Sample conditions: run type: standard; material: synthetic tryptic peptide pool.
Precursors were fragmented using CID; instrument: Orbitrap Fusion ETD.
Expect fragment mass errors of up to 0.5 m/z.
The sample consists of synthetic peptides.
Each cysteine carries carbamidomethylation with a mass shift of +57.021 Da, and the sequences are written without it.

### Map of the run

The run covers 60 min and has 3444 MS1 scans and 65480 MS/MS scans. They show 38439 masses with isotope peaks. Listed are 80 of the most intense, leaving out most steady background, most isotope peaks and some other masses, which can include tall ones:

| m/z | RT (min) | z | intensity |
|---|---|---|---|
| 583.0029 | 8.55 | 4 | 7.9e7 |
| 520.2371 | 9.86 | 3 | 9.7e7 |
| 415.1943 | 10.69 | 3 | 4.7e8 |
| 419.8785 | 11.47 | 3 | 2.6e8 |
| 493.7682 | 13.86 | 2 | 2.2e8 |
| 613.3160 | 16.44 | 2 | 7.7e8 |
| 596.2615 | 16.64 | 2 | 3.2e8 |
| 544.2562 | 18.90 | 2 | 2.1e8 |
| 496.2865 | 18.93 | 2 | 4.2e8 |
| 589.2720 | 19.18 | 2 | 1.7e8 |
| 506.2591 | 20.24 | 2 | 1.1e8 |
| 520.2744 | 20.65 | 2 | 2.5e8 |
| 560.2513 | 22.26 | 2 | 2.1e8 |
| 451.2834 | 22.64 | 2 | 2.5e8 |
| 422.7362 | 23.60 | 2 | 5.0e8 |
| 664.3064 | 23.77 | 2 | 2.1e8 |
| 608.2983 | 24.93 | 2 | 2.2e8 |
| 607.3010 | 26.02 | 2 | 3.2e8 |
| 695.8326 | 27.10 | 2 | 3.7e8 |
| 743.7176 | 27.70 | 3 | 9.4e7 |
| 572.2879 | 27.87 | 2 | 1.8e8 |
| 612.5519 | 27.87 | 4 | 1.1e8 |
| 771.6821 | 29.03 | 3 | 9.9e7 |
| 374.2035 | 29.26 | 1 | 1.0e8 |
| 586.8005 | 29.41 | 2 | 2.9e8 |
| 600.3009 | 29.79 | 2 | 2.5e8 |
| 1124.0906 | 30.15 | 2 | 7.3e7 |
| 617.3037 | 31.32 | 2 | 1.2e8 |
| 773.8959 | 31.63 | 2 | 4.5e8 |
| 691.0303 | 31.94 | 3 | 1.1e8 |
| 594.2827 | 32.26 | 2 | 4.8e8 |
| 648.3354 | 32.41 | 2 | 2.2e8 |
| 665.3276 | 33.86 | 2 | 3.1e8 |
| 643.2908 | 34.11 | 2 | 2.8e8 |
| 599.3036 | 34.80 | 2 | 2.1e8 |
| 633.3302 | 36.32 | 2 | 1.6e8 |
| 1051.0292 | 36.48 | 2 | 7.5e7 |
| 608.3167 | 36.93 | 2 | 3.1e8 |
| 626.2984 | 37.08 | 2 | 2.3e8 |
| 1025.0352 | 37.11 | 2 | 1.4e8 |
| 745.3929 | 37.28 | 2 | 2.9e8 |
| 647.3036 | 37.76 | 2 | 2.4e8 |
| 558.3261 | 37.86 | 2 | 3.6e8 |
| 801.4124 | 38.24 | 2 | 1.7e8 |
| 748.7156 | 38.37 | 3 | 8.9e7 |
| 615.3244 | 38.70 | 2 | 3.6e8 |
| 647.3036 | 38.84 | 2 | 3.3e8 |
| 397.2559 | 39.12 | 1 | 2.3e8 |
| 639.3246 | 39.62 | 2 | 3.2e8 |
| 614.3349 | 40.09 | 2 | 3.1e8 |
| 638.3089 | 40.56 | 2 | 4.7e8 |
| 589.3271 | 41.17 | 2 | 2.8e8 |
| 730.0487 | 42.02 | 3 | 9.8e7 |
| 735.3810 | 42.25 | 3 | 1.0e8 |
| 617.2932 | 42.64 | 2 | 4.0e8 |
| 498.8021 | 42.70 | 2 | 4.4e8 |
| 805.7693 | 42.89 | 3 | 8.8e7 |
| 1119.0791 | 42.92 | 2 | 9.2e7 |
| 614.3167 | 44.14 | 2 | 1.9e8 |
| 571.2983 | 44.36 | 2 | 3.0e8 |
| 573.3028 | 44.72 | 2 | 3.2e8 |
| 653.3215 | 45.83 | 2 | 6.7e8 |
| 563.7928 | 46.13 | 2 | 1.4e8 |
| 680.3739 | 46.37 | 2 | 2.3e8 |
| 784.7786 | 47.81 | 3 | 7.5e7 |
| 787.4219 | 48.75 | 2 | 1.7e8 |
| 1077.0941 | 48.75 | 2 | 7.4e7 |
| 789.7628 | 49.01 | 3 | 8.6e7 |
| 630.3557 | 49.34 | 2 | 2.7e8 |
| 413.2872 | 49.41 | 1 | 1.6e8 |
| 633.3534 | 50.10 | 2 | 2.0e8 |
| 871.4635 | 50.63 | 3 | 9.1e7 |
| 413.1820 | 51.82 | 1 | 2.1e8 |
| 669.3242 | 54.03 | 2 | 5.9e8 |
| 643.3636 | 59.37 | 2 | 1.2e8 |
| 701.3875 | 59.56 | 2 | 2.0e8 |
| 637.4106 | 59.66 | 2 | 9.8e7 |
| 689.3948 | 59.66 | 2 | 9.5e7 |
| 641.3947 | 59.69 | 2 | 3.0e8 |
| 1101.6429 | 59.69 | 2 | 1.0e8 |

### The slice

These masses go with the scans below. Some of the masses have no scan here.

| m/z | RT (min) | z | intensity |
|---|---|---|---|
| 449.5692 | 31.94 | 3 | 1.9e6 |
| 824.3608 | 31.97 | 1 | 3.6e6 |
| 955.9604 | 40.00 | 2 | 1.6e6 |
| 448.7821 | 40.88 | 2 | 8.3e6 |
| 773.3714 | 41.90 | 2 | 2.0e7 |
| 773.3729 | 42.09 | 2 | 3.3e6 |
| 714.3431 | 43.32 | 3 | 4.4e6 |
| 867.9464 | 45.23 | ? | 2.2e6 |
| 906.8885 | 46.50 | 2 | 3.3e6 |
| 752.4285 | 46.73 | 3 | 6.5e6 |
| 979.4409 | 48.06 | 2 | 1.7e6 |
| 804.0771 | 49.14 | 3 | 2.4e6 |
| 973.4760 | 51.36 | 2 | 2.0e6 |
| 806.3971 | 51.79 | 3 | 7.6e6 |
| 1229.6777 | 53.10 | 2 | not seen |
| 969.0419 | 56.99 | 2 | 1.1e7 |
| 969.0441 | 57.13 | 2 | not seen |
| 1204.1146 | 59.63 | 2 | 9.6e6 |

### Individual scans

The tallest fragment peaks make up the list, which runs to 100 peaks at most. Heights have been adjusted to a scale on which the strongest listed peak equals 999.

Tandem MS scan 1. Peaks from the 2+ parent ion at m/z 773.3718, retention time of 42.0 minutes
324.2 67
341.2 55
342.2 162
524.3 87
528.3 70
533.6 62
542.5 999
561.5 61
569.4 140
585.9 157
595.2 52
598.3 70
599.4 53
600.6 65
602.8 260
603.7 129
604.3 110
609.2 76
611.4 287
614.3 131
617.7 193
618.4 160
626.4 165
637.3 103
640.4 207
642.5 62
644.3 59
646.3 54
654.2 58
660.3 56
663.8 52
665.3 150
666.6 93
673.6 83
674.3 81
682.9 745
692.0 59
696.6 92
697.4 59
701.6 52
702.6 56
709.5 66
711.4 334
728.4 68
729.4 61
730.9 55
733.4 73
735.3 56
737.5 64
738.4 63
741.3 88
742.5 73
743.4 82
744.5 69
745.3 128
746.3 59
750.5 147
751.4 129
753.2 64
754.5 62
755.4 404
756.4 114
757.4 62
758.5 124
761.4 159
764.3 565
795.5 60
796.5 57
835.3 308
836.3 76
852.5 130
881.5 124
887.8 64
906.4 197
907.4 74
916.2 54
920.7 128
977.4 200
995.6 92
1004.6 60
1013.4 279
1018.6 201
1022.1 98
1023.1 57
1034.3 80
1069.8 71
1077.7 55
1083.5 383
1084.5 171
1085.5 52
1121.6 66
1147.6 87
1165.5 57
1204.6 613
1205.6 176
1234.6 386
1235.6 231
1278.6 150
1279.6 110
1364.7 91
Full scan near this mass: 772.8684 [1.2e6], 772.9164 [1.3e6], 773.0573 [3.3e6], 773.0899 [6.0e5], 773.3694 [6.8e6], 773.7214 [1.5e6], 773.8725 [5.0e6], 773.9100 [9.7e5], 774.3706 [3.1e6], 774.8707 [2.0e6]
Match: ALEAALAAGLHDACY - secure
Fragment annotation: y2-H2O (324.2); y2 (342.2); y4 (528.3); b6 (569.4); b13²⁺ (602.8); b7 (640.4); y5 (665.3); b14²⁺ (682.9); b8 (711.4); b9-H2O (750.5); prec-H2O²⁺ (764.3); y7 (835.3); y7+i (836.3); b10 (881.5); y8 (906.4); y8+i (907.4); y9 (977.4); b11 (1018.6); b13 (1204.6); b13+i (1205.6); b14 (1364.7)

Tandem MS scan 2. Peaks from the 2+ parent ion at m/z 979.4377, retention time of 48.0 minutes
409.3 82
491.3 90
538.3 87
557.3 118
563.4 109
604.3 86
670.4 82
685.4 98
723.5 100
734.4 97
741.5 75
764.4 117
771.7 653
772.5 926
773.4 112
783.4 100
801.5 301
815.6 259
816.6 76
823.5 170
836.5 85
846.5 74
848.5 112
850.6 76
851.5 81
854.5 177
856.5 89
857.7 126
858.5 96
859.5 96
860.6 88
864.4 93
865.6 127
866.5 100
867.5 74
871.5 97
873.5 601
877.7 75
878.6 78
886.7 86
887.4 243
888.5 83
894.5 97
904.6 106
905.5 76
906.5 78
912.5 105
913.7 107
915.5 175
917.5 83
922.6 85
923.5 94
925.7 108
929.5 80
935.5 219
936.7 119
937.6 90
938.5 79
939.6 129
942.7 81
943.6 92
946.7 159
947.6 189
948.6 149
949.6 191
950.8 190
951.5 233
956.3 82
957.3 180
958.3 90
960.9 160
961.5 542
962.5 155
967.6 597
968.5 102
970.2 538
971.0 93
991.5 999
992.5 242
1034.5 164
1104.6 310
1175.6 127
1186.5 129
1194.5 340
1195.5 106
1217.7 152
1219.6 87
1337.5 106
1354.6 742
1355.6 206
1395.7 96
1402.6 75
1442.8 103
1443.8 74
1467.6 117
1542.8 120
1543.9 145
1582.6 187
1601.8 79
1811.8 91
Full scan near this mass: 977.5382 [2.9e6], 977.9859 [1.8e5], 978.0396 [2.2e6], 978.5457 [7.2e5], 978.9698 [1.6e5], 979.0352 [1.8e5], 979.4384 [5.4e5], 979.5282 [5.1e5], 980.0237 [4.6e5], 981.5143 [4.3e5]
Match: LVYDICCFDSFEYVK - secure
Fragment annotation: y3 (409.3); b4 (491.3); y4 (538.3); b5 (604.3); y5 (685.4); y11²⁺ (734.4); b6 (764.4); y6 (772.5); y6+i (773.4); y13²⁺ (873.5); y7 (887.4); y7+i (888.5); b7-H2O (906.5); prec-H2O²⁺ (970.2); y8 (1034.5); b9 (1186.5); y9 (1194.5); y9+i (1195.5); y10-NH3 (1337.5); y10 (1354.6); y10+i (1355.6); b11-H2O (1402.6); y11 (1467.6); y12 (1582.6); b14 (1811.8)

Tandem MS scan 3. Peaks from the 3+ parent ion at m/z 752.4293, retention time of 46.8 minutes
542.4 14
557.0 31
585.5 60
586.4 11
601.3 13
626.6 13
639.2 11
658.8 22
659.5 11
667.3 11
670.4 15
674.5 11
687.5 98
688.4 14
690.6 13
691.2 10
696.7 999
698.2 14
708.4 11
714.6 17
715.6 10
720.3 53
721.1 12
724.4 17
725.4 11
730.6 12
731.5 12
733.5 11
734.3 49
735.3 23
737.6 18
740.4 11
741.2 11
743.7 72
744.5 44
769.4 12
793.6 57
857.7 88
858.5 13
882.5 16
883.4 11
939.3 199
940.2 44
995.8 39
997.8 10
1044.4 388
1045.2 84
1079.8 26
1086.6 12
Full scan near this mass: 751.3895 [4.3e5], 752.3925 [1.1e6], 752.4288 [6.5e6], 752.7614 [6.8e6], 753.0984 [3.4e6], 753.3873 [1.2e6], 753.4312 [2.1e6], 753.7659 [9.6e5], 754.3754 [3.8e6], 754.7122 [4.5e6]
Match: PAPIYQVLGFGPRSQGVILSR - secure
Fragment annotation: y10²⁺ (557.0); y11²⁺ (585.5); y12²⁺ (658.8); y13²⁺ (687.5); y19³⁺ (696.7); y20³⁺ (720.3); y15²⁺ (793.6); y16²⁺ (857.7); y17²⁺ (939.3); y18²⁺ (995.8); y19²⁺ (1044.4); y20²⁺ (1079.8)

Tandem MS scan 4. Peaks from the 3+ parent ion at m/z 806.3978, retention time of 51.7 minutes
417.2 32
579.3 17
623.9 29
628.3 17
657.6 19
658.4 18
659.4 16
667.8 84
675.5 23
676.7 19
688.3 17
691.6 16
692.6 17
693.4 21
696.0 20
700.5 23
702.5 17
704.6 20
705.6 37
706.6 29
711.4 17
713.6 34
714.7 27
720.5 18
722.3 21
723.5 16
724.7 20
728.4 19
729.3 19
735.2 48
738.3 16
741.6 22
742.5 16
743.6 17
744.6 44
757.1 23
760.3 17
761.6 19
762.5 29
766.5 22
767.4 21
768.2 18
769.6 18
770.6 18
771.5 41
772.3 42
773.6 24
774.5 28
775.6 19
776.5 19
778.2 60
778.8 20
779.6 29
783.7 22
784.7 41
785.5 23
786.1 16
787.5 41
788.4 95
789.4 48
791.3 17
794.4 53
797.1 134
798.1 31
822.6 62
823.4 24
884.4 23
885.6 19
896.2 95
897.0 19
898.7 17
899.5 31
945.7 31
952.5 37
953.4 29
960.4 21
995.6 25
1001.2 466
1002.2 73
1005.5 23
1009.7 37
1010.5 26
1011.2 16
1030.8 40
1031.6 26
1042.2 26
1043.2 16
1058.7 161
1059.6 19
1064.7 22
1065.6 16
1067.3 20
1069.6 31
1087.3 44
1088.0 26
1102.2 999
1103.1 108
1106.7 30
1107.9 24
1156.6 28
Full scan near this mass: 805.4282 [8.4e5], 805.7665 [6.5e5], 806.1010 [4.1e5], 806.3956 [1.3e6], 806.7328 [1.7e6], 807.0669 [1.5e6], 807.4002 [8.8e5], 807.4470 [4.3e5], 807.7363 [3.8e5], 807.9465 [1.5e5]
Match: DVSDPIFSLEGTQSPLHWNFK - secure
Fragment annotation: b4 (417.2); y17³⁺ (667.8); b7 (774.5); y15²⁺ (896.2); y17²⁺ (1001.2); y18²⁺ (1058.7); y19²⁺ (1102.2); y9 (1156.6)

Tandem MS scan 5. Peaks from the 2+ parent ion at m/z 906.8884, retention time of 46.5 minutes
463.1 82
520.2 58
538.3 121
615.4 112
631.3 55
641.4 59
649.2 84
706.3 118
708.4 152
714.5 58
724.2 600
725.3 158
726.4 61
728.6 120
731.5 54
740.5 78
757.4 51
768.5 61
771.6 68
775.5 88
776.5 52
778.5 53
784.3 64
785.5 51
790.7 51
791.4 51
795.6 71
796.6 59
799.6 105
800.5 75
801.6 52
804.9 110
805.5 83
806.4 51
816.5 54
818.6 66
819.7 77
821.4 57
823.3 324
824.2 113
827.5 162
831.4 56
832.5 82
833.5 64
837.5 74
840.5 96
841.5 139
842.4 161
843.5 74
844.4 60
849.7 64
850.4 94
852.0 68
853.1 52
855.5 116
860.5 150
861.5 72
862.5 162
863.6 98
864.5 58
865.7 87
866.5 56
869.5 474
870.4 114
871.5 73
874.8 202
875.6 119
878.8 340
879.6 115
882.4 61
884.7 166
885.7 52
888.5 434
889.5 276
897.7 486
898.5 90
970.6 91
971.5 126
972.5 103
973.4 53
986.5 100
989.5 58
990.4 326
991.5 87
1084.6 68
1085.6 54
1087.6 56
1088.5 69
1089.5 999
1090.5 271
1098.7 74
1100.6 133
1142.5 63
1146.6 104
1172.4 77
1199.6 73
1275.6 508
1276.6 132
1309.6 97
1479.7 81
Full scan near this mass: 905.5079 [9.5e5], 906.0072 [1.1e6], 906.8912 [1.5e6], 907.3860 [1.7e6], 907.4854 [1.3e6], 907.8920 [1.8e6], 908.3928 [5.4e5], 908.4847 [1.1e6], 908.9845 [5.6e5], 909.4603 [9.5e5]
Match: WAFVHWYVGEGM[Oxidation]EEG - secure
Fragment annotation: y4-H2O (463.1); y5-H2O (520.2); y5 (538.3); b5 (641.4); y6-H2O (649.2); y7 (724.2); y7+i (725.3); b13²⁺ or y14-H2O²⁺ (804.9); y8 (823.3); y8+i (824.2); b6 (827.5); b14²⁺ (869.5); prec-H2O²⁺ (897.7); y9 (986.5); b7 (990.4); b7+i (991.5); b8 (1089.5); b8+i (1090.5); b9 (1146.6); y10 (1172.4); b10 (1275.6); b10+i (1276.6); y11 (1309.6); b12 (1479.7)

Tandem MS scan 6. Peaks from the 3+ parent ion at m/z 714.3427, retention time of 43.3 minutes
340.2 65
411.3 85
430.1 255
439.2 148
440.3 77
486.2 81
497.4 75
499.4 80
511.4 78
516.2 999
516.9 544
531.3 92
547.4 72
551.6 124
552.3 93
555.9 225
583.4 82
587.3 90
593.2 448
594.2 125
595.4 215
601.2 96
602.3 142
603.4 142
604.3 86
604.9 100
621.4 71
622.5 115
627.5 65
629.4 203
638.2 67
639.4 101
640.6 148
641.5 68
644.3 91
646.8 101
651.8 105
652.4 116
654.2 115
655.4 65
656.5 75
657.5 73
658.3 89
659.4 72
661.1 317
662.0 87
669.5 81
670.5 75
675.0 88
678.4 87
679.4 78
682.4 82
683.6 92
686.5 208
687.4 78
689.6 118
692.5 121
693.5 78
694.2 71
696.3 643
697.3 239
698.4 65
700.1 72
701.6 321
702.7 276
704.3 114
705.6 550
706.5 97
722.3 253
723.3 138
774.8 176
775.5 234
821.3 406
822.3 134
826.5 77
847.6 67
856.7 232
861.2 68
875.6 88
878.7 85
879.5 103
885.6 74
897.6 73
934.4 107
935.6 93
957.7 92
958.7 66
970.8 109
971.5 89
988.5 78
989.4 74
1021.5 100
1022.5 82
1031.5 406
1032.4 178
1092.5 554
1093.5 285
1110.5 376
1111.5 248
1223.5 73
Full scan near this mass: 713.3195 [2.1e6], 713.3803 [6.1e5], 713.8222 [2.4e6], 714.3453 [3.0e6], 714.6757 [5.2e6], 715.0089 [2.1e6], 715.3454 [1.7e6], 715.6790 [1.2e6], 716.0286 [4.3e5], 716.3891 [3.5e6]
Match: EAAIQLHEFAPLVEYGCHG - secure
Fragment annotation: y7²⁺ (411.3); y4 (430.1); b9-H2O²⁺ (511.4); y9²⁺ (516.2); b10²⁺ (555.9); y5 (593.2); y5+i (594.2); b11-H2O²⁺ (595.4); b12²⁺ (661.1); y12²⁺ or b18³⁺ (689.6); b13-H2O²⁺ (701.6); y6 (722.3); y6+i (723.3); b14²⁺ (774.8); y7 (821.3); y7+i (822.3); b15-H2O²⁺ (847.6); b15²⁺ (856.7); y8 (934.4); b9-H2O (1021.5); b9-H2O+i (1022.5); y9 (1031.5); y9+i (1032.4); b10-H2O (1092.5); b10-H2O+i (1093.5); b10 (1110.5); b10+i (1111.5)

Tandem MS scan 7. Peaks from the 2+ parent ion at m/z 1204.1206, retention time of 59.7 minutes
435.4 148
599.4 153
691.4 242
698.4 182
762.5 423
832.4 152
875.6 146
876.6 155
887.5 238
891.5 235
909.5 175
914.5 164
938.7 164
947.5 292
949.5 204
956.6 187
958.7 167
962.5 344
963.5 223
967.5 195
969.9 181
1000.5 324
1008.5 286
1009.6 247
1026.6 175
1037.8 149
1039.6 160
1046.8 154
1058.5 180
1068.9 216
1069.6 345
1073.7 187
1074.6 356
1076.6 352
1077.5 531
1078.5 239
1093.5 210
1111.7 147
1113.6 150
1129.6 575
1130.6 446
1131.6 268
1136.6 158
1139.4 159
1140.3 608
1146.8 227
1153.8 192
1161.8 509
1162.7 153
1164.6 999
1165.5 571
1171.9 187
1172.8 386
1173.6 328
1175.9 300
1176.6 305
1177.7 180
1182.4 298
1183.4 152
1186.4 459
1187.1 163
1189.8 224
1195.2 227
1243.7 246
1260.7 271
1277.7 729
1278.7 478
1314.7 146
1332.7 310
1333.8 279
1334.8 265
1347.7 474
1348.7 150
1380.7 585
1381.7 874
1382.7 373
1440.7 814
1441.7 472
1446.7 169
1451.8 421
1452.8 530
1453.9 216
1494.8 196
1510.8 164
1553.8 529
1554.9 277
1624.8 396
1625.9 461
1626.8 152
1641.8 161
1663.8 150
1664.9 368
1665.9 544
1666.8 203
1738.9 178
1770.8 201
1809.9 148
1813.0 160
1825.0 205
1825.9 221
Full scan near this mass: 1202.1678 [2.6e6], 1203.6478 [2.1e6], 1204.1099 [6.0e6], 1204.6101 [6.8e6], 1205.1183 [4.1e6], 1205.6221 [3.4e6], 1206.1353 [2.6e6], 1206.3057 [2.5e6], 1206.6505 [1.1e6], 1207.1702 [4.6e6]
Match: WEGPISLALYLSDAEAQQFLR - secure
Fragment annotation: y3 (435.4); y5 (691.4); y6 (762.5); y7 (891.5); b9-H2O (949.5); y8 (962.5); y8+i (963.5); b9 (967.5); y19²⁺ (1046.8); y9 (1077.5); y9+i (1078.5); y10 (1164.6); y10+i (1165.5); prec-H2O²⁺ (1195.2); b11 (1243.7); y11 (1277.7); y11+i (1278.7); y12 (1440.7); y12+i (1441.7); y13 (1553.8); y13+i (1554.9); y14 (1624.8); y14+i (1625.9); y16 (1825.0); y16+i (1825.9)

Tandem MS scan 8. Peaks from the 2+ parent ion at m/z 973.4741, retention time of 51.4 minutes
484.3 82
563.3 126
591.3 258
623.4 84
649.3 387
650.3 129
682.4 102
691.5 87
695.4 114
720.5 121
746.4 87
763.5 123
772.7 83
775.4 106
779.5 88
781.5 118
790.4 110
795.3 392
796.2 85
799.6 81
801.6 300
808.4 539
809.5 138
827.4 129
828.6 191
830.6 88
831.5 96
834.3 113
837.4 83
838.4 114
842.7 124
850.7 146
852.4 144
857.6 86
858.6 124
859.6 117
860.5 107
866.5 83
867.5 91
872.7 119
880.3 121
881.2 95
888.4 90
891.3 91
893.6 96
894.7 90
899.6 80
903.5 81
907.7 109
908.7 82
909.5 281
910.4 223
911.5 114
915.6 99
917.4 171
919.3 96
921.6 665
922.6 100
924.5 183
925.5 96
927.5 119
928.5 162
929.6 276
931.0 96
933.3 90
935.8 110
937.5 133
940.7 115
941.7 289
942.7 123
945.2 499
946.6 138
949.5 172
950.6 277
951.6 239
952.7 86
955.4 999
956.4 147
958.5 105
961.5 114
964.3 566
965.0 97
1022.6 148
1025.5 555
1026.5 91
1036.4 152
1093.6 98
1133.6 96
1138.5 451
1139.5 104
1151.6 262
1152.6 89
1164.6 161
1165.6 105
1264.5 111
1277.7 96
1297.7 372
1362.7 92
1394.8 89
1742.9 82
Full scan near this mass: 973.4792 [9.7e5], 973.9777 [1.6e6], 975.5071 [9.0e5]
Match: ALPGGLDAIITEGGENFSQG - probable
Fragment annotation: b8 (695.4); b9-H2O (790.4); y8 (795.3); y8+i (796.2); b9 (808.4); b9+i (809.5); b10-H2O (903.5); b10 (921.6); b10+i (922.6); y9 (924.5); y9+i (925.5); prec-H2O²⁺ (964.3); b11 (1022.6); y10 (1025.5); y10+i (1026.5); b12-H2O (1133.6); y11 (1138.5); y11+i (1139.5); b12 (1151.6); b12+i (1152.6); b18 (1742.9)

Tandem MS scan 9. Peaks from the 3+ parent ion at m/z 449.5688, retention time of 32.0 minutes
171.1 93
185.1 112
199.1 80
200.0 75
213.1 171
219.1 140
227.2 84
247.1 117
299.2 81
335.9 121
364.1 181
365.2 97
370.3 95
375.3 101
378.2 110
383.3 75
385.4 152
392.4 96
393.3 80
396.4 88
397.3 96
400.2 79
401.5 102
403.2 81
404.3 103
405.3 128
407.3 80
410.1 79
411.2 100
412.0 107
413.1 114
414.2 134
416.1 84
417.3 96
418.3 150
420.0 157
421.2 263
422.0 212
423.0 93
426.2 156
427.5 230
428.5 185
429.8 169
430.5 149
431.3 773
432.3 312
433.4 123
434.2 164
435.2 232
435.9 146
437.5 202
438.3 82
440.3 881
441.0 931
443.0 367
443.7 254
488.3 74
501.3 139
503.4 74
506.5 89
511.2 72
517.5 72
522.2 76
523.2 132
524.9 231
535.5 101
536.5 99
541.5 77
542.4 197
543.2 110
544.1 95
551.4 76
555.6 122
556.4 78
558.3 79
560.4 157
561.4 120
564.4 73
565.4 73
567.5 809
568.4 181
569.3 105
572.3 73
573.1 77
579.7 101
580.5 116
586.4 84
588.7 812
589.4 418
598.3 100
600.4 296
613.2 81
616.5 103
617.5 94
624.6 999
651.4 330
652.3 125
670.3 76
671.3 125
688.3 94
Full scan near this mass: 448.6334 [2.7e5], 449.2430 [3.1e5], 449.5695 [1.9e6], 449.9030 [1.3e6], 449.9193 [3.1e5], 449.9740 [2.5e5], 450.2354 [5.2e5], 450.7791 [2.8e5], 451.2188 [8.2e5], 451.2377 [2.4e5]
Match: VAKPPVM[Oxidation]SFHFA - secure
Fragment annotation: b2 (171.1); b3 (299.2); b7²⁺ (370.3); y6²⁺ or b4-H2O (378.2); b4 (396.4); y9²⁺ (524.9); y10²⁺ (588.7); y11²⁺ (624.6)

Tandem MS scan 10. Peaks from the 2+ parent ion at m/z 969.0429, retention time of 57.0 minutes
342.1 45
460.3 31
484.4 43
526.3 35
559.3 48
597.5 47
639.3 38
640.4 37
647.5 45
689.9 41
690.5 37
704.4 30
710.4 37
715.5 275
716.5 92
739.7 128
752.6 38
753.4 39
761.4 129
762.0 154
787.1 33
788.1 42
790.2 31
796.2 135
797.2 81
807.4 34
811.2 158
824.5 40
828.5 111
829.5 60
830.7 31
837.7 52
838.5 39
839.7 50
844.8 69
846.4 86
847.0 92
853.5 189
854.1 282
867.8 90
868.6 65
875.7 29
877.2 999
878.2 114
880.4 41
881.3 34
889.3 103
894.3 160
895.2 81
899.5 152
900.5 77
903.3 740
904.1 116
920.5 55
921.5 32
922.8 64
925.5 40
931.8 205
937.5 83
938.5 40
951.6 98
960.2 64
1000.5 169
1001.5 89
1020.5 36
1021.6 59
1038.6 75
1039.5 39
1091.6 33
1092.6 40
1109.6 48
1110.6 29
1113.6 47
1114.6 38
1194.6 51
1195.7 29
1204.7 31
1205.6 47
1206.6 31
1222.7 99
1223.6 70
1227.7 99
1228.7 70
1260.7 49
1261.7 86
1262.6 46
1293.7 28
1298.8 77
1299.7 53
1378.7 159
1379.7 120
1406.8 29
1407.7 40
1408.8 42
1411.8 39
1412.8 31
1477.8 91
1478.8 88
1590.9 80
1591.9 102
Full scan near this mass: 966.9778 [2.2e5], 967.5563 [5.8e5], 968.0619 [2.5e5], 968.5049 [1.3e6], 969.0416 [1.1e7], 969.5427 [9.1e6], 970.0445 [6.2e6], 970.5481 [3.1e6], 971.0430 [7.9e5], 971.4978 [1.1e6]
Match: LAPEDLANLTALRVLDVGG - secure
Fragment annotation: y5 (460.3); b5 (526.3); y6 (559.3); b6 (639.3); b7 (710.4); y7 (715.5); y7+i (716.5); b8-NH3 (807.4); b8 (824.5); y8 (828.5); y8+i (829.5); b16²⁺ (853.5); y17²⁺ (877.2); y9 (899.5); y9+i (900.5); b17²⁺ (903.3); b9-NH3 (920.5); b9-NH3+i (921.5); b9 (937.5); b9+i (938.5); y10 (1000.5); y10+i (1001.5); b10-H2O (1020.5); b10-NH3 (1021.6); b10 (1038.6); b10+i (1039.5); b11-H2O (1091.6); b11-NH3 (1092.6); b11 (1109.6); b11+i (1110.6); y11 (1113.6); y11+i (1114.6); a12 (1194.6); b12-H2O (1204.7); b12-NH3 (1205.6); b12-NH3+i (1206.6); b12 (1222.7); b12+i (1223.6); y12 (1227.7); y12+i (1228.7); y13 (1298.8); y13+i (1299.7); b13 (1378.7); b13+i (1379.7); y14 (1411.8); y14+i (1412.8); b14 (1477.8); b14+i (1478.8); b15 (1590.9)

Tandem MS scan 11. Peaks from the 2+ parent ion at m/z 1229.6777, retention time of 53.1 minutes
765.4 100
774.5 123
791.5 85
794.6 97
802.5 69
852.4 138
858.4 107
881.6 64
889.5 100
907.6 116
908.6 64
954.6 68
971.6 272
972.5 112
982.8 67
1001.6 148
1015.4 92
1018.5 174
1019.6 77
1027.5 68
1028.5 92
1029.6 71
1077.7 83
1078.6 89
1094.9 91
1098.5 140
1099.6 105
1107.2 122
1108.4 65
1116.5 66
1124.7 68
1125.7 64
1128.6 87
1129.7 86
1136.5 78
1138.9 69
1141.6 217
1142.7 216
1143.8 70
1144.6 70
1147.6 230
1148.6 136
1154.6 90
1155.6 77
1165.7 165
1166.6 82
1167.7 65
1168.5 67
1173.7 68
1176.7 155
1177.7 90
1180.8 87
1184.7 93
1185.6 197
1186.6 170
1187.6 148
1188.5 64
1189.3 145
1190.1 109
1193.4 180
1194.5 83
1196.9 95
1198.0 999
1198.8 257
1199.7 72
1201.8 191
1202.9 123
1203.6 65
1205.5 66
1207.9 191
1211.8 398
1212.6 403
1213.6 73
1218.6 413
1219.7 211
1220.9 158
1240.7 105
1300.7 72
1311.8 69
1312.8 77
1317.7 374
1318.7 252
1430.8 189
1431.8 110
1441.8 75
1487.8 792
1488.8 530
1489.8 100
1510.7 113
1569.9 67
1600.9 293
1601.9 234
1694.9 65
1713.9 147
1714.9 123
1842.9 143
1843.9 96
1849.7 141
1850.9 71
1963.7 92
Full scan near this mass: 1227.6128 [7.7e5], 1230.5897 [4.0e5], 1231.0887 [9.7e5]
Match: VKQM[Oxidation]IEIIGLVAEEDLQSLSVK - secure
Fragment annotation: y7 (774.5); b7 (858.4); y8 (889.5); b8 (971.6); b8+i (972.5); y9-NH3 (1001.6); y9 (1018.5); y9+i (1019.6); b9 (1028.5); b9+i (1029.6); b20²⁺ or y20-H2O²⁺ (1107.2); b10-NH3 (1124.7); b10 (1141.6); y10 (1147.6); y10+i (1148.6); y11 (1218.6); y11+i (1219.7); b11 (1240.7); y12-NH3 (1300.7); b12 (1311.8); y12 (1317.7); y12+i (1318.7); y13 (1430.8); y13+i (1431.8); y14 (1487.8); y14+i (1488.8); b14 (1569.9); y15 (1600.9); y15+i (1601.9); y16 (1713.9); y16+i (1714.9); y17 (1842.9); y17+i (1843.9)

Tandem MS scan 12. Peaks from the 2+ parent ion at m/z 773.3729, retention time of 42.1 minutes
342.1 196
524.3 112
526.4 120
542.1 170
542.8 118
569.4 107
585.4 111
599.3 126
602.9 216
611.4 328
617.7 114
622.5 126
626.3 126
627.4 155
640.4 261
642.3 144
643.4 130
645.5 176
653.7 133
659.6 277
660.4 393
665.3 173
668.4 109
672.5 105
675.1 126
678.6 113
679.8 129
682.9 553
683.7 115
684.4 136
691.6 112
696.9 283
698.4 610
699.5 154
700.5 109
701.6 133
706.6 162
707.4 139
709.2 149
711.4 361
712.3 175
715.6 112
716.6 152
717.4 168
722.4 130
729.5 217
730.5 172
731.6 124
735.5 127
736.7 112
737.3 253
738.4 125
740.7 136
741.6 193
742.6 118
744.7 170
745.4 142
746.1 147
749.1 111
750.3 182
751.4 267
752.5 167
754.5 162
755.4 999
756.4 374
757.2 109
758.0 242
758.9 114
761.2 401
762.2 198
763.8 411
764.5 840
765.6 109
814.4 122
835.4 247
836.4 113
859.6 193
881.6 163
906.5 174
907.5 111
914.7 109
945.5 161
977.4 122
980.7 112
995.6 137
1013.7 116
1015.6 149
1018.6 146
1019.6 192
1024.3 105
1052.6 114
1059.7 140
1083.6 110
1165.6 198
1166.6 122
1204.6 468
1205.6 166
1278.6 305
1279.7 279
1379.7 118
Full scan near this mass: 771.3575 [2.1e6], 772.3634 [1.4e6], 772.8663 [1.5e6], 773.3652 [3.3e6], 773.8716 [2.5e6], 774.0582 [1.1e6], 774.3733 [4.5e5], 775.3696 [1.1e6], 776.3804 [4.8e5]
Same precursor as scan 1 and at about the same time. Recurring here: scan 1's b11, b13, b14²⁺, y2, y5, y7, y8 and y9.
Match: ALEAALAAGLHDACY - secure
Fragment annotation: y2 (342.1); b6 (569.4); b7 (640.4); y5 (665.3); b14²⁺ (682.9); b8 (711.4); b8+i (712.3); prec-H2O²⁺ (764.5); y7 (835.4); y7+i (836.4); b10 (881.6); y8 (906.5); y8+i (907.5); y9 (977.4); b11 (1018.6); b13 (1204.6); b13+i (1205.6)

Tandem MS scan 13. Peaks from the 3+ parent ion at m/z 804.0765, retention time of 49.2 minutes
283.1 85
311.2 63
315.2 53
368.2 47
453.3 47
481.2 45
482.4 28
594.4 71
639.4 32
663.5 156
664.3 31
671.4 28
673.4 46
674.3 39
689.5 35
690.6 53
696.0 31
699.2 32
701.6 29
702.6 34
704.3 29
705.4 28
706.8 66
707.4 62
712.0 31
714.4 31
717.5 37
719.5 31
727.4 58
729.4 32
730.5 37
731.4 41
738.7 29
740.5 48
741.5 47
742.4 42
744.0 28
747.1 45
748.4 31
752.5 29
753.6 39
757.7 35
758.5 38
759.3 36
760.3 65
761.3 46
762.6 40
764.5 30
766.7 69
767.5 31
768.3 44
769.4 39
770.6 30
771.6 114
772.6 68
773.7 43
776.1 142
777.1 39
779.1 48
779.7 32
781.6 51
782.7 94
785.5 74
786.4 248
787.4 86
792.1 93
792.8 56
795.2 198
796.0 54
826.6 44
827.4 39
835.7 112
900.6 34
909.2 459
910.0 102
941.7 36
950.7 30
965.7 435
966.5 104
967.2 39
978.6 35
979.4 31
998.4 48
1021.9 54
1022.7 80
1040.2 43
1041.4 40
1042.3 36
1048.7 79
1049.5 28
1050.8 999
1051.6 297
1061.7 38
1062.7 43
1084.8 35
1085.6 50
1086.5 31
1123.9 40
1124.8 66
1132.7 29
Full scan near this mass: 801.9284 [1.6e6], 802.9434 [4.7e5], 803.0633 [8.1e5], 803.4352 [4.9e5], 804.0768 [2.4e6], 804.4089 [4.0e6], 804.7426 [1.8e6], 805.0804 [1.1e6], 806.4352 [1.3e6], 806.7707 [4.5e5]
Match: YFGLLFQESPEQKNWLDPAK - secure
Fragment annotation: a2 (283.1); b2 (311.2); y3 (315.2); b3 (368.2); b4 (481.2); b5 (594.4); y11²⁺ (663.5); y6 (729.4); y13²⁺ (771.6); y14²⁺ (835.7); y15²⁺ (909.2); y16²⁺ (965.7); y18²⁺ (1050.8); b9 (1085.6); b9+i (1086.5)

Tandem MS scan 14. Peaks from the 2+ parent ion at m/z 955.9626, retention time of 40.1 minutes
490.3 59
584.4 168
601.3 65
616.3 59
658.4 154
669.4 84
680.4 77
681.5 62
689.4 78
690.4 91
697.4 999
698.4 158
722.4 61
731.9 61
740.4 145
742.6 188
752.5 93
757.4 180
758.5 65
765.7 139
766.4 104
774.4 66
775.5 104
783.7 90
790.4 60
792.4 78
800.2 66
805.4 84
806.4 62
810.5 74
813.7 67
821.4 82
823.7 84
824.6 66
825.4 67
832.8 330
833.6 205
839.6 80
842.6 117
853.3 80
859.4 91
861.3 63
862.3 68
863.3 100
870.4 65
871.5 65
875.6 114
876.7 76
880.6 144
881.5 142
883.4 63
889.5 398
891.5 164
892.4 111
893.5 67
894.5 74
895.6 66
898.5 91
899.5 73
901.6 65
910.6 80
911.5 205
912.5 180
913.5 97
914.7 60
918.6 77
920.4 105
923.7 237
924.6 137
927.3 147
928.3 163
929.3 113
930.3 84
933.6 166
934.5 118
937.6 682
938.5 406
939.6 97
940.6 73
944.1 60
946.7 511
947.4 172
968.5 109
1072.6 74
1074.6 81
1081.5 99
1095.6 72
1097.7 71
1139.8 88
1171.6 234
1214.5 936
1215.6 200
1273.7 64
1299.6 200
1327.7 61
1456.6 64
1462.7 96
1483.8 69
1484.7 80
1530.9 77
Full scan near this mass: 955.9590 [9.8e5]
Match: NRLAEIPYDVQYSDID - secure
Fragment annotation: b5 (584.4); a6 (669.4); b6-NH3 (680.4); b6 (697.4); b6+i (698.4); y6 (740.4); y7-H2O (821.4); b14²⁺ (832.8); b15²⁺ (889.5); prec-H2O²⁺ (946.7); b9 (1072.6); b10 (1171.6); y10 (1214.5); y10+i (1215.6); b11 (1299.6); y11 (1327.7); y12 (1456.6); b12 (1462.7)

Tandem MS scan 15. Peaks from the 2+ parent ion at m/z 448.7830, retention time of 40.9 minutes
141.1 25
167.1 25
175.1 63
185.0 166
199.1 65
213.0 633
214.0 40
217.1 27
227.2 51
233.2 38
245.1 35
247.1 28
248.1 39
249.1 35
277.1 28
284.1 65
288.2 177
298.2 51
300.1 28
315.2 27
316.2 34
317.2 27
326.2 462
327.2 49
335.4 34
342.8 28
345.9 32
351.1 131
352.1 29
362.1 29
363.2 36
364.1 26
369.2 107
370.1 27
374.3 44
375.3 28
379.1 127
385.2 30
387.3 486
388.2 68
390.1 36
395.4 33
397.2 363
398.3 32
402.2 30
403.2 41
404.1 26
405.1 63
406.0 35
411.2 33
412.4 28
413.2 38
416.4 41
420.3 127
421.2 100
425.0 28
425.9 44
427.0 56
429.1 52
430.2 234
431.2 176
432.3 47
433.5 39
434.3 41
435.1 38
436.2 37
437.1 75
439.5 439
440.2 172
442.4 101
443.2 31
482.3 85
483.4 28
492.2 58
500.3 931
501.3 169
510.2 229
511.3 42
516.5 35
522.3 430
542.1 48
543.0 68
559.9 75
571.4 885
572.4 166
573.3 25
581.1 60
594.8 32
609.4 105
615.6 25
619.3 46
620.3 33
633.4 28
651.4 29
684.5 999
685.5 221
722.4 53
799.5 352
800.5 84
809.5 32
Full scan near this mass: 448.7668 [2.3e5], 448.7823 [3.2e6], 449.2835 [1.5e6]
Match: PDLALVLR - secure
Fragment annotation: y1 (175.1); a2 (185.0); b2 (213.0); y2 (288.2); a3 (298.2); b3 (326.2); a4 or y3-H2O (369.2); b4-H2O (379.1); y3 (387.3); y3+i (388.2); b4 (397.2); b4+i (398.3); prec-H2O²⁺ (439.5); a5 or y4-H2O (482.3); y4 (500.3); y4+i (501.3); b5 (510.2); b5+i (511.3); y5 (571.4); y5+i (572.4); b6 (609.4); y6 (684.5); y6+i (685.5); b7 (722.4); y7 (799.5); y7+i (800.5)

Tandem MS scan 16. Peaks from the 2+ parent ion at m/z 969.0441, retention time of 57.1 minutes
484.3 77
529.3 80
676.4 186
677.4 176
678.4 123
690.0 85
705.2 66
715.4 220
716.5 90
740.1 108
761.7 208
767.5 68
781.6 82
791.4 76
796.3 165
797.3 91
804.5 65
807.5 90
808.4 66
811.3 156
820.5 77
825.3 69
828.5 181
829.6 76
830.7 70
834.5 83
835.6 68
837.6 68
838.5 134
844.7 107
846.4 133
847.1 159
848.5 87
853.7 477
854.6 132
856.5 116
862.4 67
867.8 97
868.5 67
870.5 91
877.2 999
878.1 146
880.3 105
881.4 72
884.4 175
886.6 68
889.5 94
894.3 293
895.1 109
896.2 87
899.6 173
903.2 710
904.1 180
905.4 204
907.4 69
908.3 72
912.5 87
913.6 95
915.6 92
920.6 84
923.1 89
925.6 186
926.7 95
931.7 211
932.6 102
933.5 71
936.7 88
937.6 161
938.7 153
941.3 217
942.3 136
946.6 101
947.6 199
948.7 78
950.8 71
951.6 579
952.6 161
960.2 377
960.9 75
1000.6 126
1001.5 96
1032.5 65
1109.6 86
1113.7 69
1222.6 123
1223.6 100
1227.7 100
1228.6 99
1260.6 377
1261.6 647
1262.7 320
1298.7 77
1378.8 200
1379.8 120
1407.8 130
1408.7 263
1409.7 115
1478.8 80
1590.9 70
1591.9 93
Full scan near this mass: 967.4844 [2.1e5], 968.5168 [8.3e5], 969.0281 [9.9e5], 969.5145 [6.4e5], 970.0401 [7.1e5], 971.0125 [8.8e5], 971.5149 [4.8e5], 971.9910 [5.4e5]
The same precursor as scan 10 and at about the same time. Shared peaks include that scan's y7, y8, y9, y10, y11, y12, y13 and y17²⁺.
Match: LAPEDLANLTALRVLDVGG - secure
Fragment annotation: y7 (715.4); y7+i (716.5); b8-NH3 (807.5); y8 (828.5); y8+i (829.6); b16²⁺ (853.7); y17²⁺ (877.2); y9 (899.6); b17²⁺ (903.2); y18²⁺ (912.5); b9 (937.6); prec-H2O²⁺ (960.2); y10 (1000.6); y10+i (1001.5); b11 (1109.6); y11 (1113.7); b12 (1222.6); b12+i (1223.6); y12 (1227.7); y13 (1298.7); b13 (1378.8); b13+i (1379.8); b15 (1590.9)

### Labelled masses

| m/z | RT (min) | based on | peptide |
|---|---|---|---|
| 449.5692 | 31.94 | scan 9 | VAKPPVM[Oxidation]SFHFA |
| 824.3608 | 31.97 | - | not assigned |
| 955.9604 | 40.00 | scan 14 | NRLAEIPYDVQYSDID |
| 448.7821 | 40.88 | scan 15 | PDLALVLR |
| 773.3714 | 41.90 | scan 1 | ALEAALAAGLHDACY |
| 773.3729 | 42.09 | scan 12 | ALEAALAAGLHDACY |
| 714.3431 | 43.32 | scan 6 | EAAIQLHEFAPLVEYGCHG |
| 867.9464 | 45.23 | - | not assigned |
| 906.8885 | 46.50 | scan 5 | WAFVHWYVGEGM[Oxidation]EEG |
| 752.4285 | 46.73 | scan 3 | PAPIYQVLGFGPRSQGVILSR |
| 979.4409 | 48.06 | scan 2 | LVYDICCFDSFEYVK |
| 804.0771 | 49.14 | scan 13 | YFGLLFQESPEQKNWLDPAK |
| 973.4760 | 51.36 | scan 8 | ALPGGLDAIITEGGENFSQG |
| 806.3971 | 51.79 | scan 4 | DVSDPIFSLEGTQSPLHWNFK |
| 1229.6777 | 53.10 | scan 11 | VKQM[Oxidation]IEIIGLVAEEDLQSLSVK |
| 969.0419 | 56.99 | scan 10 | LAPEDLANLTALRVLDVGG |
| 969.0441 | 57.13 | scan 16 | LAPEDLANLTALRVLDVGG |
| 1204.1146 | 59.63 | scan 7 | WEGPISLALYLSDAEAQQFLR |